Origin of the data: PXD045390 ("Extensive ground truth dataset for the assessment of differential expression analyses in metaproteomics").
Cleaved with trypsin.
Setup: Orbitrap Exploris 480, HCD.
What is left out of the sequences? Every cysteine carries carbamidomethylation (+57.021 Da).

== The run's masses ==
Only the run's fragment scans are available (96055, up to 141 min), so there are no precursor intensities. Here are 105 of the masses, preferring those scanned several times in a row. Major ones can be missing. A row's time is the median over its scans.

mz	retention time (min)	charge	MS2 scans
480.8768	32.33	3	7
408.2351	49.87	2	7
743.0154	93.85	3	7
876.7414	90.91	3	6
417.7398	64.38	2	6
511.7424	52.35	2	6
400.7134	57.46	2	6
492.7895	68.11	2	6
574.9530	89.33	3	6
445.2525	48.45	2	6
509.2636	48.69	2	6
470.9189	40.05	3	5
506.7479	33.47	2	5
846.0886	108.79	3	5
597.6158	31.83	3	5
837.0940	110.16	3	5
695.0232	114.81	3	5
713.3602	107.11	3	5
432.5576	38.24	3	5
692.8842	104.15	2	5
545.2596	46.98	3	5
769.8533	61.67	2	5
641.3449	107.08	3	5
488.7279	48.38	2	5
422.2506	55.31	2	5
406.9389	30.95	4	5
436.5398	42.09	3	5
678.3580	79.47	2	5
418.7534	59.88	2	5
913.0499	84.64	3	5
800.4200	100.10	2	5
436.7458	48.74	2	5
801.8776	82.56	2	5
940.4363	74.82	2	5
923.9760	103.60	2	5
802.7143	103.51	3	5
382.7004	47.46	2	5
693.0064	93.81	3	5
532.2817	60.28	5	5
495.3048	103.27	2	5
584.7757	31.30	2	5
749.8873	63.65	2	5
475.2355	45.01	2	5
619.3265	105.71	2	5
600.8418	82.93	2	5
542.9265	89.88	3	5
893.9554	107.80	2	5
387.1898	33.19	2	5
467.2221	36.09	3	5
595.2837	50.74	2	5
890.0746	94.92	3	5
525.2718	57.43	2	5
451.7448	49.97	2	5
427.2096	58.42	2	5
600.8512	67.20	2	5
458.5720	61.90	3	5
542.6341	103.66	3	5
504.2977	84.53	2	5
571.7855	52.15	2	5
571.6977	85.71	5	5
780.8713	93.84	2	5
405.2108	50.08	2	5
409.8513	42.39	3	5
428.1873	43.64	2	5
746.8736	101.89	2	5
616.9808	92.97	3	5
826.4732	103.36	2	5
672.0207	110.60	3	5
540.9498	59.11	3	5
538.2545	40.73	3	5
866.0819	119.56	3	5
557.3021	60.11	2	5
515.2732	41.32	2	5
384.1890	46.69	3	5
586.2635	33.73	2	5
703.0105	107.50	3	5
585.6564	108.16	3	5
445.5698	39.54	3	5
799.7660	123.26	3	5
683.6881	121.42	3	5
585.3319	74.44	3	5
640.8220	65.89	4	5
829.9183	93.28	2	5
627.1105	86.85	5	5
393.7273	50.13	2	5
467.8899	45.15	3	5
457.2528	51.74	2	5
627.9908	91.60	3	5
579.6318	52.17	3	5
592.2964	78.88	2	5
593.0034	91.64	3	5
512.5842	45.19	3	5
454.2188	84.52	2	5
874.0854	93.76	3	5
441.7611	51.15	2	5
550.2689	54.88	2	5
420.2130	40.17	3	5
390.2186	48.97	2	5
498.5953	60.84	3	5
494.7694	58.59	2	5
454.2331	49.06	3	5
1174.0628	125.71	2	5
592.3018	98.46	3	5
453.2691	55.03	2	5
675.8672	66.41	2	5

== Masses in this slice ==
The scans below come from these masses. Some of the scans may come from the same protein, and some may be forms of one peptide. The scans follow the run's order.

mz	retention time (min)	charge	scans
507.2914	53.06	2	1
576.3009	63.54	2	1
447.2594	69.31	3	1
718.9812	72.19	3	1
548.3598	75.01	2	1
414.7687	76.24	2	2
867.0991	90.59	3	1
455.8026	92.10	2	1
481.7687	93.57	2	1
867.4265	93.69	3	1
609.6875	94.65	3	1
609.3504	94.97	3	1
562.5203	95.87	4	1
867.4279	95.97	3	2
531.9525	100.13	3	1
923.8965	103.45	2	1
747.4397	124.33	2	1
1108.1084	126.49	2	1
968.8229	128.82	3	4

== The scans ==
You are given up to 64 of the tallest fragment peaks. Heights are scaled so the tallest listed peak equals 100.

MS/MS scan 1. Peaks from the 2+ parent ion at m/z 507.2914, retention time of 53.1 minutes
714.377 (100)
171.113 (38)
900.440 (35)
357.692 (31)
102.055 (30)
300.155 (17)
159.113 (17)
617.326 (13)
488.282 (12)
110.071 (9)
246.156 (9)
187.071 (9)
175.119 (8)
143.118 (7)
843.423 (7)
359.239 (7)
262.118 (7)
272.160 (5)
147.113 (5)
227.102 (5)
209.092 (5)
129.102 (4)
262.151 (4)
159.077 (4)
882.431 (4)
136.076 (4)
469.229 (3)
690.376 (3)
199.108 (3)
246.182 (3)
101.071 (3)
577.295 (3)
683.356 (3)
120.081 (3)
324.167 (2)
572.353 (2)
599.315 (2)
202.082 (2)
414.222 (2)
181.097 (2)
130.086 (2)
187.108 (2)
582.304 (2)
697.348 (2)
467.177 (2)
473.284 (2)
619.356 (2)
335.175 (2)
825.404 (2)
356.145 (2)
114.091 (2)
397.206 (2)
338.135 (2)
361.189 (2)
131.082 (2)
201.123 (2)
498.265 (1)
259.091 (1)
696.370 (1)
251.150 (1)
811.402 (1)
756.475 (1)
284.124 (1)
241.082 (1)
Leading candidate: no reliable match
Some peaks fit a peptide that may have been co-isolated: LGEPEEIAR (2+, m/z 507.27): b2 171.113, y1 175.119, y2 246.156, b3 300.155, y3 359.239, b4 397.206, y4 488.282, y5 617.326, y6 714.377, y7 843.423, y8 900.440

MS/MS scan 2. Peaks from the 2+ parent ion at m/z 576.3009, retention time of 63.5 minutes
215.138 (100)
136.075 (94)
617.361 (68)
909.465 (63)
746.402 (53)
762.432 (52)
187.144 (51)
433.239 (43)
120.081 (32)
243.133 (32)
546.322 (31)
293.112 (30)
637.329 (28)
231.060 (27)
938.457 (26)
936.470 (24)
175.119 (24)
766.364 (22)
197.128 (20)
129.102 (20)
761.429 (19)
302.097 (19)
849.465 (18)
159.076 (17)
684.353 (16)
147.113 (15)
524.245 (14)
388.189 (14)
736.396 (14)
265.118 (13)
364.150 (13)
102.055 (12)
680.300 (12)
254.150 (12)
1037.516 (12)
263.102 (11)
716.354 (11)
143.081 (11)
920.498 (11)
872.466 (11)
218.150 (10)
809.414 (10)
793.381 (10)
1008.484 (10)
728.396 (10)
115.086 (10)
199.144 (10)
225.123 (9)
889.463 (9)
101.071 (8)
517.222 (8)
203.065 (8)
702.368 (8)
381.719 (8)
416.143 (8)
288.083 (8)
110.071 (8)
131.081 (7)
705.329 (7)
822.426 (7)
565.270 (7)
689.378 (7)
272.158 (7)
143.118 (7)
Leading candidate: ELYEAISQAK - 99%
Source protein: Spore protein YkvP/CgeB glycosyl transferase-like domain-containing protein (Q7WYR5, Rhizobium johnstonii)
Labelled peaks:
147.113,y1 +K
218.150,y2 +A
433.239,y4 +SQ
546.322,y5 +I
617.361,y6 +A
746.402,y7 +E
909.465,y8 +Y
243.133,b2 +EL
129.102,y1-H2O
728.396,y7-H2O
225.123,b2-H2O
388.189,b3-H2O
102.055,a1
215.138,a2
265.118,internal YE-CO
293.112,internal YE
364.150,internal YEA
101.071,immonium Q
136.075,immonium Y
Further peaks fit a co-eluting peptide: ITGITEEIM(ox)K (2+, m/z 575.81): b3 272.158, y6 766.364, y8 936.470, y9 1037.516

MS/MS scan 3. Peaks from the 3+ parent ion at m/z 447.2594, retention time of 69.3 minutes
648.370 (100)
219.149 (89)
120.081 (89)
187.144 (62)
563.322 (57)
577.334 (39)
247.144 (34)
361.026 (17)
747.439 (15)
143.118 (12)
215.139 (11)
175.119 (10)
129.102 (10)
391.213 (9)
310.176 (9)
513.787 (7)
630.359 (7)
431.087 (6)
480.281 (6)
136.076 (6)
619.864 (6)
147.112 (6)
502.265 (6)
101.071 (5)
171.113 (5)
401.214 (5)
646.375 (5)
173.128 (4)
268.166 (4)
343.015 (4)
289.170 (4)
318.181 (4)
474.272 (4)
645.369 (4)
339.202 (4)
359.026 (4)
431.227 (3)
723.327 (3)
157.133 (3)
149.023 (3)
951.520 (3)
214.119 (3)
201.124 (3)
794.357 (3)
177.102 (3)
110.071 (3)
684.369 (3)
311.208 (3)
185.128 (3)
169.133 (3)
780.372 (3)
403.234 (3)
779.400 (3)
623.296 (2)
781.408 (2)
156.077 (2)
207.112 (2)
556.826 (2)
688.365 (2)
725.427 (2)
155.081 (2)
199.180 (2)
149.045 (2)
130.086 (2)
Leading candidate: TIVNLLREPER - 55%
Source protein: Spore protein YkvP/CgeB glycosyl transferase-like domain-containing protein (Q7WYR5, Rhizobium johnstonii), if the peptide is right
Labelled peaks:
175.119,y1 +R
401.214,y3 +PE
513.787,y8^2
563.322,y9^2 +V
619.864,y10^2 +I
215.139,b2 +TI
187.144,a2
Further peaks fit a co-eluting peptide: FVAPGLYK (2+, m/z 447.76): y1 147.112, b2 247.144, y2 310.176, b3 318.181, y4 480.281, y5 577.334, y6 648.370, y7 747.439

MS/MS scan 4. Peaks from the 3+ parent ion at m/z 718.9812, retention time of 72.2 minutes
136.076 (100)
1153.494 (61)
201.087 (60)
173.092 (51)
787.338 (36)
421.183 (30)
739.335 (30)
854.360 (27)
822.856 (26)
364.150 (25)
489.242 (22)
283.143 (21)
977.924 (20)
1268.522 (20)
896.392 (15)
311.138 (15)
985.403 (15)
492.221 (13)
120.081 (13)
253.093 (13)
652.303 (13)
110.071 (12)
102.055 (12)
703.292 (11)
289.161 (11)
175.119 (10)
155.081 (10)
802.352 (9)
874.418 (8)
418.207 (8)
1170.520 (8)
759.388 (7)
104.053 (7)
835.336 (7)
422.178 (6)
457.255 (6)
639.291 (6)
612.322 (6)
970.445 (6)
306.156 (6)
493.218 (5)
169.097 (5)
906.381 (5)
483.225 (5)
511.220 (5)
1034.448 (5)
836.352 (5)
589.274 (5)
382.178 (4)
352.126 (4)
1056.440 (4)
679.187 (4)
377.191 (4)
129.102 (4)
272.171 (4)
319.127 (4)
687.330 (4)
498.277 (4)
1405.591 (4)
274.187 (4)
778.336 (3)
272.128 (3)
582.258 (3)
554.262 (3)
Leading candidate: AEYFAPAHDPAMDSYAENR - 99%
Source protein: Spore protein YkvP/CgeB glycosyl transferase-like domain-containing protein (Q7WYR5, Rhizobium johnstonii)
Labelled peaks:
175.119,y1 +R
289.161,y2 +N
418.207,y3 +E
489.242,y4 +A
652.303,y5 +Y
739.335,y6 +S
854.360,y7 +D
985.403,y8 +M
1056.440,y9 +A
1153.494,y10 +P
1268.522,y11 +D
1405.591,y12 +H
703.292,y12^2
787.338,y14^2 +PA
822.856,y15^2 +A
896.392,y16^2 +F
977.924,y17^2 +Y
201.087,b2 +AE
364.150,b3 +Y
511.220,b4 +F
582.258,b5 +A
1170.520,b11
836.352,y7-H2O
778.336,y14-H2O^2
173.092,a2
483.225,a4
554.262,a5
169.097,internal AP
253.093,internal HD
283.143,internal YF-CO
306.156,internal PAH
311.138,internal YF
377.191,internal APAH
382.178,internal YFA
421.183,internal PAHD
589.274,internal PAHDPA
102.055,immonium E
104.053,immonium M
110.071,immonium H
120.081,immonium F
136.076,immonium Y

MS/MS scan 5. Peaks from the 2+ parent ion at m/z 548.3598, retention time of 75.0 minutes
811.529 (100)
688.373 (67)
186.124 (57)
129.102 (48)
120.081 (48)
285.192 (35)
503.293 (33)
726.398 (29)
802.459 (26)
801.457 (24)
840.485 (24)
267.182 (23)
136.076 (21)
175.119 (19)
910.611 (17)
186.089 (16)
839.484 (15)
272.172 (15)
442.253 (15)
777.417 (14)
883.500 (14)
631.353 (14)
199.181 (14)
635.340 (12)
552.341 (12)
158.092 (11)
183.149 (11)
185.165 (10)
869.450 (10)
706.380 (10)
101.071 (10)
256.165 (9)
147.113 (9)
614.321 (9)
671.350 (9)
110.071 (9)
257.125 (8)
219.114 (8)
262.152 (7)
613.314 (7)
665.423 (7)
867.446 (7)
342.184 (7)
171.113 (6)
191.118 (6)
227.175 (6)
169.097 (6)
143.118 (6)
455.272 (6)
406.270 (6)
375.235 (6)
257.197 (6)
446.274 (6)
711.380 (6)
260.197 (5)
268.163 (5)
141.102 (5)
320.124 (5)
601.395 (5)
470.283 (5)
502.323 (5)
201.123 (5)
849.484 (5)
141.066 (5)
Leading candidate: GKVPLVLELK - 99%
Source protein: Glycerophosphoryl diester phosphodiesterase (RL2217, Q1MH58, Rhizobium johnstonii)
Labelled peaks:
147.113,y1 +K
260.197,y2 +L
502.323,y4 +LE
601.395,y5 +V
811.529,y7 +PL
406.270,y7^2
186.124,b2 +GK
285.192,b3 +V
129.102,y1-H2O
169.097,b2-NH3
267.182,b3-H2O
268.163,b3-NH3
257.197,a3
552.341,internal PLVLE
665.423,internal PLVLEL
Further peaks fit a co-eluting peptide: DGFAAPEVYK (2+, m/z 548.77): b3 320.124, y5 635.340, y6 706.380, y7 777.417

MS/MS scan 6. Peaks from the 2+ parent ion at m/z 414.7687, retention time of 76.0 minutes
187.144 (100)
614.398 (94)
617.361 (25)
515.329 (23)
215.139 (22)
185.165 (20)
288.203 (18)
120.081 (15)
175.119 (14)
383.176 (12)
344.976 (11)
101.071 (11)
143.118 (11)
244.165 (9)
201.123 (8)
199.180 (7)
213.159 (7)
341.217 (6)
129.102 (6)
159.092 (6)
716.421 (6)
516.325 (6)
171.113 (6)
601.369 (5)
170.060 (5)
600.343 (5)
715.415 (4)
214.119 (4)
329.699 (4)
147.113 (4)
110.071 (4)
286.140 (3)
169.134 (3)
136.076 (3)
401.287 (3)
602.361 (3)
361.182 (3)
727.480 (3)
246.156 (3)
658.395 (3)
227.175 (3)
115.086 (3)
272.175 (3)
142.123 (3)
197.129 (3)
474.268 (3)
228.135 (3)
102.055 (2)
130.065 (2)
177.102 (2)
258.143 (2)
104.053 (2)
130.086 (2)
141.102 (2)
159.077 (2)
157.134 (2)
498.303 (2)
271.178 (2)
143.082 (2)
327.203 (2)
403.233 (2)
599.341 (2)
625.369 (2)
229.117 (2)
Leading candidate: TIVNLLR - 98%
Source protein: Spore protein YkvP/CgeB glycosyl transferase-like domain-containing protein (Q7WYR5, Rhizobium johnstonii)
Labelled peaks:
175.119,y1 +R
288.203,y2 +L
401.287,y3 +L
515.329,y4 +N
614.398,y5 +V
727.480,y6 +I
215.139,b2 +TI
271.178,y2-NH3
498.303,y4-NH3
197.129,b2-H2O
187.144,a2
185.165,internal IV-CO
199.180,internal LL-CO
213.159,internal IV
214.119,internal VN
227.175,internal LL
228.135,internal NL
327.203,internal IVN
341.217,internal NLL

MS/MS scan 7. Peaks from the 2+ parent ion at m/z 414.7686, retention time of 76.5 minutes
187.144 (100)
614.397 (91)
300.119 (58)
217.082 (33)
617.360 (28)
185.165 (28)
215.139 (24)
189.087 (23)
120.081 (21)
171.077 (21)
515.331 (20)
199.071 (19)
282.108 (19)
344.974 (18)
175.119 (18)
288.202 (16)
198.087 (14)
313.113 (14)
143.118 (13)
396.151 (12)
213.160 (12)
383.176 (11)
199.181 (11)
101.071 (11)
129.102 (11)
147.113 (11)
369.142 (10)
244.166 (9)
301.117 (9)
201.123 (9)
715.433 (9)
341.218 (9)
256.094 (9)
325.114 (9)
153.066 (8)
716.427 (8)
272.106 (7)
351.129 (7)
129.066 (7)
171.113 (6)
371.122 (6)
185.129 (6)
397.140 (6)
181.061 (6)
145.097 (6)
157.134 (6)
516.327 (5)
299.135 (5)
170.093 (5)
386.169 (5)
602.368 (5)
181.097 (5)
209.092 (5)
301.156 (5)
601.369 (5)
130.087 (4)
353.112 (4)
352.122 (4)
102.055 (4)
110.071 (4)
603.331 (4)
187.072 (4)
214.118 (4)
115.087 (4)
Same precursor as scan 6 and at about the same time. Recurring here: that scan's b2, y1, y2, y4 and y5.
Leading candidate: TIVNLLR - 90%
Source protein: Spore protein YkvP/CgeB glycosyl transferase-like domain-containing protein (Q7WYR5, Rhizobium johnstonii)
Labelled peaks:
175.119,y1 +R
288.202,y2 +L
515.331,y4 +NL
614.397,y5 +V
215.139,b2 +TI
187.144,a2
341.218,internal NLL

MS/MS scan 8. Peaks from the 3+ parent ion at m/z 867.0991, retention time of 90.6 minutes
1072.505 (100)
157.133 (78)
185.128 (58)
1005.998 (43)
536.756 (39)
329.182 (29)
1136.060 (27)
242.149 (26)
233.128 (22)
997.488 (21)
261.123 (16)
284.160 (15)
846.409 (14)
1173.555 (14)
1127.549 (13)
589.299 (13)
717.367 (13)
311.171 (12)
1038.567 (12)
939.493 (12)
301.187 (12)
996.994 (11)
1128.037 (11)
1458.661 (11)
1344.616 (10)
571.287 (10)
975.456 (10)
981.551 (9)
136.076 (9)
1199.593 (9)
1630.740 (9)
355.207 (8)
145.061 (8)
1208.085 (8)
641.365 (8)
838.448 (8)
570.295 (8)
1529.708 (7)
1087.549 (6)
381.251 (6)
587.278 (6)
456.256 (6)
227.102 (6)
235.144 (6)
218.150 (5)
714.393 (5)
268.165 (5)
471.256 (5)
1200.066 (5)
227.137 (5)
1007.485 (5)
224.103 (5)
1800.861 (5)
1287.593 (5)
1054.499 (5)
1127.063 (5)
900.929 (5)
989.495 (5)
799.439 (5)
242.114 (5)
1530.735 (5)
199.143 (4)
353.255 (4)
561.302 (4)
Leading candidate: ALGSPYPLGLTANGNTPEEFNTHAK - 99%
Source protein: Glycerophosphoryl diester phosphodiesterase (RL2217, Q1MH58, Rhizobium johnstonii)
Labelled peaks:
218.150,y2 +AK
355.207,y3 +H
456.256,y4 +T
570.295,y5 +N
717.367,y6 +F
846.409,y7 +E
975.456,y8 +E
1072.505,y9 +P
536.756,y9^2
1173.555,y10 +T
587.278,y10^2
1287.593,y11 +N
1344.616,y12 +G
1458.661,y13 +N
1529.708,y14 +A
1630.740,y15 +T
1800.861,y17 +GL
900.929,y17^2
1005.998,y19^2 +PL
1136.060,y21^2 +PY
1208.085,y23^2 +GS
185.128,b2 +AL
242.149,b3 +G
329.182,b4 +S
589.299,b6 +PY
799.439,b8 +PL
1054.499,y9-H2O
996.994,y19-H2O^2
997.488,y19-NH3^2
1127.063,y21-H2O^2
1127.549,y21-NH3^2
311.171,b4-H2O
571.287,b6-H2O
838.448,b9-H2O
157.133,a2
301.187,a4
561.302,a6
145.061,internal GS
224.103,internal GSP-H2O
227.102,internal PE
233.128,internal PY-CO
242.114,internal GSP
261.123,internal PY
268.165,internal PLG
381.251,internal PLGL
471.256,internal PYPL
641.365,internal PYPLGL
136.076,immonium Y

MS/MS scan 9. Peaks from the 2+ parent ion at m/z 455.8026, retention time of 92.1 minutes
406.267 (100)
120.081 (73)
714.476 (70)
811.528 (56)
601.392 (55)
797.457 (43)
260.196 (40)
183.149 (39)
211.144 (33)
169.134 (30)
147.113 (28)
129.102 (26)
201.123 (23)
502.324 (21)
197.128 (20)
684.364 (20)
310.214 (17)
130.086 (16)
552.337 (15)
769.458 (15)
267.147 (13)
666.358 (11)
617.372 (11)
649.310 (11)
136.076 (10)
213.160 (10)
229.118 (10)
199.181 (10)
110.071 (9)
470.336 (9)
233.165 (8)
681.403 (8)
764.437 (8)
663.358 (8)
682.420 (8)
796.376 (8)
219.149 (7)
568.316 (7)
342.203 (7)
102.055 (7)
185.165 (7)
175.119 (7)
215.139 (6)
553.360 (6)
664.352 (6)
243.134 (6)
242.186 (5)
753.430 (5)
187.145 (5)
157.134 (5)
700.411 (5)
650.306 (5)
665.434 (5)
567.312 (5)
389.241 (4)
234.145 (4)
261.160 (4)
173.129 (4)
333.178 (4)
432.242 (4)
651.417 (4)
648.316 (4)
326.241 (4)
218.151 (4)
Against scan 5, the neutral mass is about 185.11 Da lighter. Shared peaks include scan 5's y1, y2, y4, y5, y7 and y7^2.
Leading candidate: VPLVLELK - 99%
Source protein: Glycerophosphoryl diester phosphodiesterase (RL2217, Q1MH58, Rhizobium johnstonii)
Labelled peaks:
147.113,y1 +K
260.196,y2 +L
389.241,y3 +E
502.324,y4 +L
601.392,y5 +V
714.476,y6 +L
811.528,y7 +P
406.267,y7^2
197.128,b2 +VP
310.214,b3 +L
129.102,y1-H2O
130.086,y1-NH3
242.186,y2-H2O
169.134,a2
183.149,internal PL-CO
185.165,internal LV-CO
211.144,internal PL
213.160,internal LV
215.139,internal LE-CO
243.134,internal LE
326.241,internal LVL
342.203,internal VLE
552.337,internal PLVLE
102.055,immonium E

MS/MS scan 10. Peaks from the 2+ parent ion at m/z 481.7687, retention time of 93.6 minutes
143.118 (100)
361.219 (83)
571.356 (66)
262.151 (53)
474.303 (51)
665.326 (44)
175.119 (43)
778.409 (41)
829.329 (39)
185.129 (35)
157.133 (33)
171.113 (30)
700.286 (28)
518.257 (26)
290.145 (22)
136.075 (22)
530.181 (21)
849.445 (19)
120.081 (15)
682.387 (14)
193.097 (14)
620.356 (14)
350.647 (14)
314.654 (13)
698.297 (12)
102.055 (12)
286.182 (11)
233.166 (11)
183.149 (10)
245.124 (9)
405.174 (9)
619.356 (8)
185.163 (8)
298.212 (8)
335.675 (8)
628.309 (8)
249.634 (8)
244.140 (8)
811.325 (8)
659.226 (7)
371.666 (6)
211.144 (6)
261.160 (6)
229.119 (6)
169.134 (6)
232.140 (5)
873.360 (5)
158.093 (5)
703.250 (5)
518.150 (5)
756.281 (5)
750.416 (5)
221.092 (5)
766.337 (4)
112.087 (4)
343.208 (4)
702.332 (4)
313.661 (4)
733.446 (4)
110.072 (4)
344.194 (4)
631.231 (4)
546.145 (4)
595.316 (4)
Leading candidate: LALFLDDR - 99%
Source protein: Spore protein YkvP/CgeB glycosyl transferase-like domain-containing protein (Q7WYR5, Rhizobium johnstonii)
Labelled peaks:
175.119,y1 +R
290.145,y2 +D
405.174,y3 +D
518.257,y4 +L
665.326,y5 +F
778.409,y6 +L
849.445,y7 +A
185.129,b2 +LA
298.212,b3 +L
158.093,y1-NH3
157.133,a2
112.087,immonium R-NH3
120.081,immonium F

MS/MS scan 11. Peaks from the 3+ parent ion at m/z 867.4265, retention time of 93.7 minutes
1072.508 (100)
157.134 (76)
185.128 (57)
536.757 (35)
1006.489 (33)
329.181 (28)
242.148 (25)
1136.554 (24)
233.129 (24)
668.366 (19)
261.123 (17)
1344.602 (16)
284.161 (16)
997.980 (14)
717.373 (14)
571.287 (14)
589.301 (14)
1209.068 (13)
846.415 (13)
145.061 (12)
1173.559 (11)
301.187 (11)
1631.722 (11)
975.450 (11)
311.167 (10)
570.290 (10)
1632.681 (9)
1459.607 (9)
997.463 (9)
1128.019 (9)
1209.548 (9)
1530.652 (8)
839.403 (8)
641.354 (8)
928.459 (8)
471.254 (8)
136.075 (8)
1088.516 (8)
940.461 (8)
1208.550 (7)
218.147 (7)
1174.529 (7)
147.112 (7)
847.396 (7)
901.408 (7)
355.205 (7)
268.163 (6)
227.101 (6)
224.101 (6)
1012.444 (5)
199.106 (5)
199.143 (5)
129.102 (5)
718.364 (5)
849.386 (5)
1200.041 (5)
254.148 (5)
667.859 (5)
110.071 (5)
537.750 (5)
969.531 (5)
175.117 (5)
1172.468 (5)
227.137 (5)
Relative to scan 8, this peptide measures about 0.98 Da heavier. Recurring here: that scan's y5, y6, y7, y8, y9, y9^2, y10 and y12. Shifted by that mass, divided by the ion's charge: that scan's y15 to 1631.722, y17^2 to 901.408, y19^2 to 1006.489, y21^2 to 1136.554, y23^2 to 1208.550.
Leading candidate: ALGSPYPLGLTAN(deam)GNTPEEFNTHAK - 95%
Source protein: Glycerophosphoryl diester phosphodiesterase (RL2217, Q1MH58, Rhizobium johnstonii)
Labelled peaks:
147.112,y1 +K
218.147,y2 +A
355.205,y3 +H
570.290,y5 +NT
717.373,y6 +F
846.415,y7 +E
975.450,y8 +E
1072.508,y9 +P
536.757,y9^2
1173.559,y10 +T
1344.602,y12 +GN
1530.652,y14 +AN(deam)
1631.722,y15 +T
901.408,y17^2 +GL
1006.489,y19^2 +PL
1136.554,y21^2 +PY
1208.550,y23^2 +GS
185.128,b2 +AL
242.148,b3 +G
329.181,b4 +S
589.301,b6 +PY
969.531,b10
129.102,y1-H2O
997.980,y19-NH3^2
1128.019,y21-NH3^2
1200.041,y23-NH3^2
311.167,b4-H2O
571.287,b6-H2O
157.134,a2
301.187,a4
145.061,internal GS
199.106,internal TP
227.101,internal PE
233.129,internal PY-CO
261.123,internal PY
268.163,internal PLG
110.071,immonium H
136.075,immonium Y

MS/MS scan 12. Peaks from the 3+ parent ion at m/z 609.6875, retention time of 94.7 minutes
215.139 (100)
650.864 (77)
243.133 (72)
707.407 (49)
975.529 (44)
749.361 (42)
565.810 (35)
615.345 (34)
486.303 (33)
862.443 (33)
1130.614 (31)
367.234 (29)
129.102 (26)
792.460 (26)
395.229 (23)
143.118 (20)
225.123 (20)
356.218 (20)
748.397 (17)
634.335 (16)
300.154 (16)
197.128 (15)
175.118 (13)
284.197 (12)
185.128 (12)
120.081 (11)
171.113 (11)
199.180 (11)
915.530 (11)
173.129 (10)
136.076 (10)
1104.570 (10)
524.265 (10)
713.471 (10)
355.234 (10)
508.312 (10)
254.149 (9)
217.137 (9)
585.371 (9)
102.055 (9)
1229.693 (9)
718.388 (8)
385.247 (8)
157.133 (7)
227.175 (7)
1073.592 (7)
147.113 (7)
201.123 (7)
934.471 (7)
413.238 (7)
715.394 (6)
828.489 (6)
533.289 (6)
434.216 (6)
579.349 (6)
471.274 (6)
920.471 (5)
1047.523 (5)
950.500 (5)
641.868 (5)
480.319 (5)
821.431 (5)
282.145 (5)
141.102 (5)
Leading candidate: ELGLIAVGGTSDKVPTLR at M+1 - 99%
Source protein: Glycerophosphoryl diester phosphodiesterase (RL2217, Q1MH58, Rhizobium johnstonii)
Labelled peaks:
175.118,y1 +R
486.303,y4 +PTL
585.371,y5 +V
713.471,y6 +K
828.489,y7 +D
915.530,y8 +S
1073.592,y10 +GT
1130.614,y11 +G
565.810,y11^2
1229.693,y12 +V
615.345,y12^2
650.864,y13^2 +A
707.407,y14^2 +I
792.460,y16^2 +GL
243.133,b2 +EL
300.154,b3 +G
413.238,b4 +L
225.123,b2-H2O
282.145,b3-H2O
395.229,b4-H2O
508.312,b5-H2O
579.349,b6-H2O
102.055,a1
215.139,a2
143.118,internal LG-CO
157.133,internal IA-CO
171.113,internal LG
185.128,internal IA
197.128,internal VP
199.180,internal LI-CO
227.175,internal LI
284.197,internal LGL
355.234,internal GLIA

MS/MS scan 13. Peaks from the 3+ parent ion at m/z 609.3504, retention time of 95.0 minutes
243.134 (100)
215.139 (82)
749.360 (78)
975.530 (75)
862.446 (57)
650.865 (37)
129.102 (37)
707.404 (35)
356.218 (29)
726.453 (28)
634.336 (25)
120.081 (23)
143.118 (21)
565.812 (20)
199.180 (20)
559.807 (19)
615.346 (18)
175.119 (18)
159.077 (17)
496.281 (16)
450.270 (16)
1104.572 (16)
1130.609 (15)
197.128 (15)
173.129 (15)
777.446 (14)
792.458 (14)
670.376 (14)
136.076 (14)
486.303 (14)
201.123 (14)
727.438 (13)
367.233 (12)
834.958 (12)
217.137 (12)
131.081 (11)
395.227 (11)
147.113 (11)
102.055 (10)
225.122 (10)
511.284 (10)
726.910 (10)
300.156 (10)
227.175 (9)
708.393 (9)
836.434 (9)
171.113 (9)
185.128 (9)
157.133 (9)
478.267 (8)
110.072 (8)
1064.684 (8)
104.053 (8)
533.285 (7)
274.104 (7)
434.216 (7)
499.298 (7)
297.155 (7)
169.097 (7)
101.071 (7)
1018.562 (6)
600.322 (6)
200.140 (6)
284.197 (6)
Leading candidate: ELGLIAVGGTSDKVPTLR - 90%
Source protein: Glycerophosphoryl diester phosphodiesterase (RL2217, Q1MH58, Rhizobium johnstonii)
Labelled peaks:
175.119,y1 +R
486.303,y4 +PTL
1130.609,y11
565.812,y11^2
615.346,y12^2 +V
650.865,y13^2 +A
707.404,y14^2 +I
792.458,y16^2 +GL
243.134,b2 +EL
300.156,b3 +G
225.122,b2-H2O
395.227,b4-H2O
102.055,a1
215.139,a2
284.197,internal LGL

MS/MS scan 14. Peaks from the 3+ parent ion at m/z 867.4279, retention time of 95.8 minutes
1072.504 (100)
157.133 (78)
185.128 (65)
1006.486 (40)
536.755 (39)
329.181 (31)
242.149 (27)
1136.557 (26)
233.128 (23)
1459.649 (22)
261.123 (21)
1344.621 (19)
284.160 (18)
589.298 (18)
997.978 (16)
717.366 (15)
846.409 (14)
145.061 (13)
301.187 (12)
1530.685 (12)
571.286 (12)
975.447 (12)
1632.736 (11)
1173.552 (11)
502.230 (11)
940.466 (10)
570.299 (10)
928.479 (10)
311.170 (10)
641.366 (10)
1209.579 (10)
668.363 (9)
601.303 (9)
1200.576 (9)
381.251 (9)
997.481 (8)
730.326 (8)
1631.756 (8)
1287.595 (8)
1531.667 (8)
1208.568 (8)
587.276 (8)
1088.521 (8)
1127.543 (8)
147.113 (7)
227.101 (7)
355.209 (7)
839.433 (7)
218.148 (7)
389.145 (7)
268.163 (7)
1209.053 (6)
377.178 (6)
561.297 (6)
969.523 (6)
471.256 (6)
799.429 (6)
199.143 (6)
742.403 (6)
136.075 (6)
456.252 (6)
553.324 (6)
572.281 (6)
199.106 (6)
The same precursor as scan 11, but 2 min later. Shared peaks include scan 11's y9, y9^2, y10, y12, y14, y19^2, y21^2 and y23^2.
Leading candidate: ALGSPYPLGLTAN(deam)GNTPEEFNTHAK - 99%
Source protein: Glycerophosphoryl diester phosphodiesterase (RL2217, Q1MH58, Rhizobium johnstonii)
Labelled peaks:
147.113,y1 +K
218.148,y2 +A
355.209,y3 +H
456.252,y4 +T
570.299,y5 +N
717.366,y6 +F
846.409,y7 +E
975.447,y8 +E
1072.504,y9 +P
536.755,y9^2
1173.552,y10 +T
587.276,y10^2
1287.595,y11 +N
1344.621,y12 +G
1459.649,y13 +N(deam)
730.326,y13^2
1530.685,y14 +A
1006.486,y19^2
1136.557,y21^2 +PY
1208.568,y23^2 +GS
185.128,b2 +AL
242.149,b3 +G
329.181,b4 +S
589.298,b6 +PY
799.429,b8 +PL
997.481,y19-H2O^2
997.978,y19-NH3^2
1127.543,y21-H2O^2
311.170,b4-H2O
571.286,b6-H2O
157.133,a2
301.187,a4
145.061,internal GS
199.106,internal TP
227.101,internal PE
233.128,internal PY-CO
261.123,internal PY
268.163,internal PLG
381.251,internal PLGL
471.256,internal PYPL
641.366,internal PYPLGL
136.075,immonium Y

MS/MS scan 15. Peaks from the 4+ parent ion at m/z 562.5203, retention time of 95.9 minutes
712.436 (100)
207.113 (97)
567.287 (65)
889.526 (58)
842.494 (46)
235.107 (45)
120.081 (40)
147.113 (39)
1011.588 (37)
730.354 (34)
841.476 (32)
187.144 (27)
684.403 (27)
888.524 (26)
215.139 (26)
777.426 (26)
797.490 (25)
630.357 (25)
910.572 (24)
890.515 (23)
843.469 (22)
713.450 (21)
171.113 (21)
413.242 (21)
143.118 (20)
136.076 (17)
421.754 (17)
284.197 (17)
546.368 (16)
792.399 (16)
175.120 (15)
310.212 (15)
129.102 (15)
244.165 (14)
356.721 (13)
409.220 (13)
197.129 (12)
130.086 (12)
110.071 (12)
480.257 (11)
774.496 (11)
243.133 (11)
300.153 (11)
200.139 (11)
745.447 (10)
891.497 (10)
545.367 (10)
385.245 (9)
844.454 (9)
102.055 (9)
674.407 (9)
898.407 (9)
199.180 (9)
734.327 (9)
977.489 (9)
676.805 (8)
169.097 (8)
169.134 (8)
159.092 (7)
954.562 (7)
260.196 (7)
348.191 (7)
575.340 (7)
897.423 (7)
Leading candidate: GYHDLNTHVWENTLSAFSR - 45%; or GYHDLNTHVWENTISAFSR - 45%
Source protein: Glycerophosphoryl diester phosphodiesterase (RL2217, Q1MH58, Rhizobium johnstonii)
Labelled peaks (top candidate):
175.120,y1 +R
409.220,y3 +FS
480.257,y4 +A
567.287,y5 +S
676.805,b11^2
102.055,immonium E
110.071,immonium H
120.081,immonium F
136.076,immonium Y
159.092,immonium W

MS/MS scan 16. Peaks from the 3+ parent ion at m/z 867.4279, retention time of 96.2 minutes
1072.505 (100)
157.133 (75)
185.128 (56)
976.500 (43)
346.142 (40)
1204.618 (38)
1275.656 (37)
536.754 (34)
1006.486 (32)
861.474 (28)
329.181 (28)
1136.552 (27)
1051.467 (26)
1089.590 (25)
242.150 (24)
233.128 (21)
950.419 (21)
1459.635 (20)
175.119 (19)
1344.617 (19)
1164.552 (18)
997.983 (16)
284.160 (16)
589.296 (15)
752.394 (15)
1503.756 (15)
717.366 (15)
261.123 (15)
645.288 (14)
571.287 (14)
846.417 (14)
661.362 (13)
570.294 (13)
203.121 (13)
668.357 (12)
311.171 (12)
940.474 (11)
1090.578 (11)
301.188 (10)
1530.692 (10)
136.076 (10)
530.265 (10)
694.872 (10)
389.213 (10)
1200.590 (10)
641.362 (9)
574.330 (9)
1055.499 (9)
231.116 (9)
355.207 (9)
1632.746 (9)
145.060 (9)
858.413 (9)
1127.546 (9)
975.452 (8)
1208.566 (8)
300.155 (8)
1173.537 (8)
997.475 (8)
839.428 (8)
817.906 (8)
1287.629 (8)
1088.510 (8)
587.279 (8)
The same precursor as scan 14 and at about the same time. Recurring here: that scan's y9^2, y10^2, y12, y13, y14, y19^2, y21^2 and y23^2.
Leading candidate: ALGSPYPLGLTAN(deam)GNTPEEFNTHAK - 98%
Source protein: Glycerophosphoryl diester phosphodiesterase (RL2217, Q1MH58, Rhizobium johnstonii)
Labelled peaks:
355.207,y3 +HAK
570.294,y5 +NT
717.366,y6 +F
846.417,y7 +E
975.452,y8 +E
1072.505,y9 +P
536.754,y9^2
587.279,y10^2 +T
1344.617,y12 +GN
1459.635,y13 +N(deam)
1530.692,y14 +A
1006.486,y19^2
1136.552,y21^2 +PY
1208.566,y23^2 +GS
185.128,b2 +AL
242.150,b3 +G
329.181,b4 +S
589.296,b6 +PY
997.475,y19-H2O^2
997.983,y19-NH3^2
1127.546,y21-H2O^2
311.171,b4-H2O
571.287,b6-H2O
157.133,a2
301.188,a4
145.060,internal GS
233.128,internal PY-CO
261.123,internal PY
641.362,internal PYPLGL
136.076,immonium Y

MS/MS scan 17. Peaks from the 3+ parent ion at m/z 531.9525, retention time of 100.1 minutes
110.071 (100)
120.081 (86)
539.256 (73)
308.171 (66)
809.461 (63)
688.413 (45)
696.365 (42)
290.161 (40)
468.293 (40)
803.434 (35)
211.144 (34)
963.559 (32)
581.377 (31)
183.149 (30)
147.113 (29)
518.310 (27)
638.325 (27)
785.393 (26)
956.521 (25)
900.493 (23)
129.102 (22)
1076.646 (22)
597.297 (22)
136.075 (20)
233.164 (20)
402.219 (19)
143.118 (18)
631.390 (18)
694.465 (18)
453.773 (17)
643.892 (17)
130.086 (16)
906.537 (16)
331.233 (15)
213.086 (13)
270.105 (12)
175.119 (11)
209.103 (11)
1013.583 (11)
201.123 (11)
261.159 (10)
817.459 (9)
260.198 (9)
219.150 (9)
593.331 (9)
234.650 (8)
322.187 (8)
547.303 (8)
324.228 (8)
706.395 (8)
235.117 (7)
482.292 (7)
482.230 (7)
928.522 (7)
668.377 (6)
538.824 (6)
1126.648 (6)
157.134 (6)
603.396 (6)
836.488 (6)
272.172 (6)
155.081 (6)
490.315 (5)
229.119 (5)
Leading candidate: DRPIDVLFVGGYSR - 99%
Source protein: Spore protein YkvP/CgeB glycosyl transferase-like domain-containing protein (Q7WYR5, Rhizobium johnstonii)
Labelled peaks:
175.119,y1 +R
482.230,y4 +GYS
539.256,y5 +G
638.325,y6 +V
785.393,y7 +F
597.297,b5
696.365,b6 +V
809.461,b7 +L
956.521,b8 +F
928.522,a8
120.081,immonium F
136.075,immonium Y
Further peaks fit a co-eluting peptide: GIHPLLGPDLLHALK (3+, m/z 531.99): y1 147.113, y2 260.198, b3 308.171, y3 331.233, y4 468.293, b5 518.310, y5 581.377, b6 631.390, b7 688.413, y6 694.465, b9 900.493, y8 906.537, y9 963.559, b10 1013.583, y10 1076.646

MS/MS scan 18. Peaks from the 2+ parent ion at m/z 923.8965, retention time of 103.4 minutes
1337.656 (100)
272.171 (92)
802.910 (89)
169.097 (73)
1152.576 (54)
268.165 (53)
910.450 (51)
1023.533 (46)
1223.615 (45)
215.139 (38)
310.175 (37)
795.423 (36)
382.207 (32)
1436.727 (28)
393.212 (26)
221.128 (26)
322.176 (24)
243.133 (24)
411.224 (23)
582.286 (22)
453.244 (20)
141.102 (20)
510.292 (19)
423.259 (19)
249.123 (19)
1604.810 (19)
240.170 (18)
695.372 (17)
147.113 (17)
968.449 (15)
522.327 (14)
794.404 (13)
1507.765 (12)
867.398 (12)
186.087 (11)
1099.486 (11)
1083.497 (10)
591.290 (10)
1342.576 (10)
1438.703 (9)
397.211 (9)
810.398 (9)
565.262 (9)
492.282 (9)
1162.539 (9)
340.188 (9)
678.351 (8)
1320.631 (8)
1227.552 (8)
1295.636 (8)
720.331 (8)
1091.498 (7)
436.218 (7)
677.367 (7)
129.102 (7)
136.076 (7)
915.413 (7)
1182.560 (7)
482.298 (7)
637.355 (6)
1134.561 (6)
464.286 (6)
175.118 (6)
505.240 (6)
Leading candidate: TFANADQMTFEGFDPR - 90%
Source protein: Glycerophosphoryl diester phosphodiesterase (RL2217, Q1MH58, Rhizobium johnstonii)
Labelled peaks:
175.118,y1 +R
272.171,y2 +P
591.290,y5 +GFD
720.331,y6 +E
867.398,y7 +F
968.449,y8 +T
1099.486,y9 +M
1227.552,y10 +Q
1342.576,y11 +D
249.123,b2 +TF
505.240,b5 +ANA
221.128,a2
Further peaks fit a co-eluting peptide: ELPAVNAEIDGTDVIYK (2+, m/z 923.97): y1 147.113, b2 243.133, y2 310.175, b3 340.188, b4 411.224, y3 423.259, b5 510.292, y4 522.327, y5 637.355, b7 695.372, y7 795.423, y8 910.450, y9 1023.533, y10 1152.576, y11 1223.615, y12 1337.656, y13 1436.727, y14 1507.765, y15 1604.810

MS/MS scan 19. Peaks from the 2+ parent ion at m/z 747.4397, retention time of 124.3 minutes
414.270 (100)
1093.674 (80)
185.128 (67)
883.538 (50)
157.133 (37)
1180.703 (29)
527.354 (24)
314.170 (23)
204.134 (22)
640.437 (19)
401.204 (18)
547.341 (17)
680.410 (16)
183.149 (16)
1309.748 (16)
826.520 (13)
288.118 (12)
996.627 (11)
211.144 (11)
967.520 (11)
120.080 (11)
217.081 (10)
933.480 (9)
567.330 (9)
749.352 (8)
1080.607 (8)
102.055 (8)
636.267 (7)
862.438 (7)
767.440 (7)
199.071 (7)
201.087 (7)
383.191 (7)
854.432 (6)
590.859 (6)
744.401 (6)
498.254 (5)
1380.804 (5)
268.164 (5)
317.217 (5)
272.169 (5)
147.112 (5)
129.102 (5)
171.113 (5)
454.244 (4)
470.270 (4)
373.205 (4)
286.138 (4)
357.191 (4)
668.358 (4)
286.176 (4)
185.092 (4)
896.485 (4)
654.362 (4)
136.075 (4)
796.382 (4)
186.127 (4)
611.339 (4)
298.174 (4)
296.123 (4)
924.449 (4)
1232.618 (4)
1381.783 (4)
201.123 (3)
Leading candidate: LAESPIGWLLPLGK - 99%
Source protein: Spore protein YkvP/CgeB glycosyl transferase-like domain-containing protein (Q7WYR5, Rhizobium johnstonii)
Labelled peaks:
147.112,y1 +K
204.134,y2 +G
317.217,y3 +L
414.270,y4 +P
527.354,y5 +L
640.437,y6 +L
826.520,y7 +W
883.538,y8 +G
996.627,y9 +I
1093.674,y10 +P
547.341,y10^2
1180.703,y11 +S
590.859,y11^2
1309.748,y12 +E
185.128,b2 +LA
314.170,b3 +E
401.204,b4 +S
498.254,b5 +P
611.339,b6 +I
668.358,b7 +G
854.432,b8 +W
967.520,b9 +L
1080.607,b10 +L
129.102,y1-H2O
383.191,b4-H2O
157.133,a2
286.176,a3
373.205,a4
183.149,internal PI-CO
185.092,internal SP
199.071,internal ES-H2O
201.087,internal AE
211.144,internal PI
217.081,internal ES
268.164,internal PIG
288.118,internal AES
298.174,internal SPI
357.191,internal IGW
454.244,internal PIGW
567.330,internal PIGWL
680.410,internal PIGWLL
102.055,immonium E
Further peaks fit a co-eluting peptide: VADVEPNAIVGEIAILCDVSR (3+, m/z 747.39): b2 171.113, b3 286.138, b8 796.382, y7 862.438, y8 933.480

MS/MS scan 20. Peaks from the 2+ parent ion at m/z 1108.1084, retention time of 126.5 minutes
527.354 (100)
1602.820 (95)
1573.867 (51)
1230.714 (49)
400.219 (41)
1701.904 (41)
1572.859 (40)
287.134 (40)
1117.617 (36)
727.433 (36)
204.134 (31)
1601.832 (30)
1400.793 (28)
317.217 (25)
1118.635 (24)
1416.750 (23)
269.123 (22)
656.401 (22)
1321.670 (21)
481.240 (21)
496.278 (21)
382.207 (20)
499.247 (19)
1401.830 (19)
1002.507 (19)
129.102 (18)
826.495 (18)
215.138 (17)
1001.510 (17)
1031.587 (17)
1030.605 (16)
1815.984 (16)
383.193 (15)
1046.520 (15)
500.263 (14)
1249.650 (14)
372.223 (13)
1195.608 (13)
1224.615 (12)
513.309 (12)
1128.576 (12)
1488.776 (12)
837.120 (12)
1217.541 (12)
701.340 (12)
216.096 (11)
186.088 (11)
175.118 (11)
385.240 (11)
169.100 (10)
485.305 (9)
Leading candidate: no peptide assigned
Some peaks fit a peptide that may have been co-isolated: ANTLLEDGGILSGFVAEPILGK (2+, m/z 1107.61): b2 186.088, y2 204.134, b3 287.134, y3 317.217, b4 400.219, y5 527.354, y6 656.401, y7 727.433, y12 1230.714, y16 1572.859, y17 1701.904

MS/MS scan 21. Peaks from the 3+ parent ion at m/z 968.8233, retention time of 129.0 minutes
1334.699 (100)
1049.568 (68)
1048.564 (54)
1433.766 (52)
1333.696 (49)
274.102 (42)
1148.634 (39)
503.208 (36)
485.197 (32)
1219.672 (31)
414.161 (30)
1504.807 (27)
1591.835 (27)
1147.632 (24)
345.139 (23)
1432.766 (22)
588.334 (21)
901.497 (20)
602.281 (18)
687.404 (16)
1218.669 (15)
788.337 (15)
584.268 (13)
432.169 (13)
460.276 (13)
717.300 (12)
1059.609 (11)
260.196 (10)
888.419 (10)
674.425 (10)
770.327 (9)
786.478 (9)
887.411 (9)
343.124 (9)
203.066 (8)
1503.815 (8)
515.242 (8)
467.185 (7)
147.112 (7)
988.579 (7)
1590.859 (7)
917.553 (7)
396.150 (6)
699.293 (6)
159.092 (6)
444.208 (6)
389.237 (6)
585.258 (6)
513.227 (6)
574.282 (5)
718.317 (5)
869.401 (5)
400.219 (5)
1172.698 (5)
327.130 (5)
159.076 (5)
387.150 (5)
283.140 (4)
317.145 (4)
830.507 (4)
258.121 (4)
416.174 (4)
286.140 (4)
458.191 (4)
Leading candidate: not identified
Some peaks fit a peptide that may have been co-isolated: SDAASAVDAVFDVVQAELK (2+, m/z 967.99): y1 147.112, b2 203.066, y2 260.196, b3 274.102, b4 345.139, y3 389.237, b5 432.169, y4 460.276, b6 503.208, y5 588.334, b7 602.281, y6 687.404, b8 717.300, b9 788.337, b10 887.411, y8 901.497, y9 1048.564, y10 1147.632, y11 1218.669, y12 1333.696, y13 1432.766, y14 1503.815

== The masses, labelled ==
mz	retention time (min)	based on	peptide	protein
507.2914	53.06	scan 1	unknown	-
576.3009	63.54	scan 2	ELYEAISQAK	Spore protein YkvP/CgeB glycosyl transferase-like domain-containing protein (Q7WYR5)
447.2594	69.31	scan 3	TIVNLLREPER (uncertain)	Spore protein YkvP/CgeB glycosyl transferase-like domain-containing protein (Q7WYR5), if the peptide is right
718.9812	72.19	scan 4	AEYFAPAHDPAMDSYAENR	Spore protein YkvP/CgeB glycosyl transferase-like domain-containing protein (Q7WYR5)
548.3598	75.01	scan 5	GKVPLVLELK	Glycerophosphoryl diester phosphodiesterase (Q1MH58)
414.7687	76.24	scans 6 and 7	TIVNLLR	Spore protein YkvP/CgeB glycosyl transferase-like domain-containing protein (Q7WYR5)
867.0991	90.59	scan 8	ALGSPYPLGLTANGNTPEEFNTHAK	Glycerophosphoryl diester phosphodiesterase (Q1MH58)
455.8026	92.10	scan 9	VPLVLELK	Glycerophosphoryl diester phosphodiesterase (Q1MH58)
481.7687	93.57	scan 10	LALFLDDR	Spore protein YkvP/CgeB glycosyl transferase-like domain-containing protein (Q7WYR5)
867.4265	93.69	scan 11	ALGSPYPLGLTAN(deam)GNTPEEFNTHAK	Glycerophosphoryl diester phosphodiesterase (Q1MH58)
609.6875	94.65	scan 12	ELGLIAVGGTSDKVPTLR at M+1	Glycerophosphoryl diester phosphodiesterase (Q1MH58)
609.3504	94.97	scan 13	ELGLIAVGGTSDKVPTLR	Glycerophosphoryl diester phosphodiesterase (Q1MH58)
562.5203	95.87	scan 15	GYHDLNTHVWENTLSAFSR (I or L uncertain)	Glycerophosphoryl diester phosphodiesterase (Q1MH58)
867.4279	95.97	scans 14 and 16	ALGSPYPLGLTAN(deam)GNTPEEFNTHAK	Glycerophosphoryl diester phosphodiesterase (Q1MH58)
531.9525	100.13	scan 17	DRPIDVLFVGGYSR	Spore protein YkvP/CgeB glycosyl transferase-like domain-containing protein (Q7WYR5)
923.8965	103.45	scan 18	TFANADQMTFEGFDPR	Glycerophosphoryl diester phosphodiesterase (Q1MH58)
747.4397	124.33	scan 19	LAESPIGWLLPLGK	Spore protein YkvP/CgeB glycosyl transferase-like domain-containing protein (Q7WYR5)
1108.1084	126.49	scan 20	unknown	-
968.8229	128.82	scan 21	unknown	-

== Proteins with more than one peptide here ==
- Scans 2, 4, 6, 7, 10, 17 and 19: 6 peptides of Spore protein YkvP/CgeB glycosyl transferase-like domain-containing protein (Q7WYR5, Rhizobium johnstonii). These scans cover residues 31-38, 157-189, 222-235, 254-263 and 321-327 of its 363 residues. Scan 3 may belong here too.
- Scans 5, 8, 9, 11, 12, 13, 14, 15, 16 and 18: 6 peptides of Glycerophosphoryl diester phosphodiesterase (RL2217, Q1MH58, Rhizobium johnstonii). These scans cover residues 16-34, 79-96, 104-113, 152-176 and 221-236 of its 239 residues.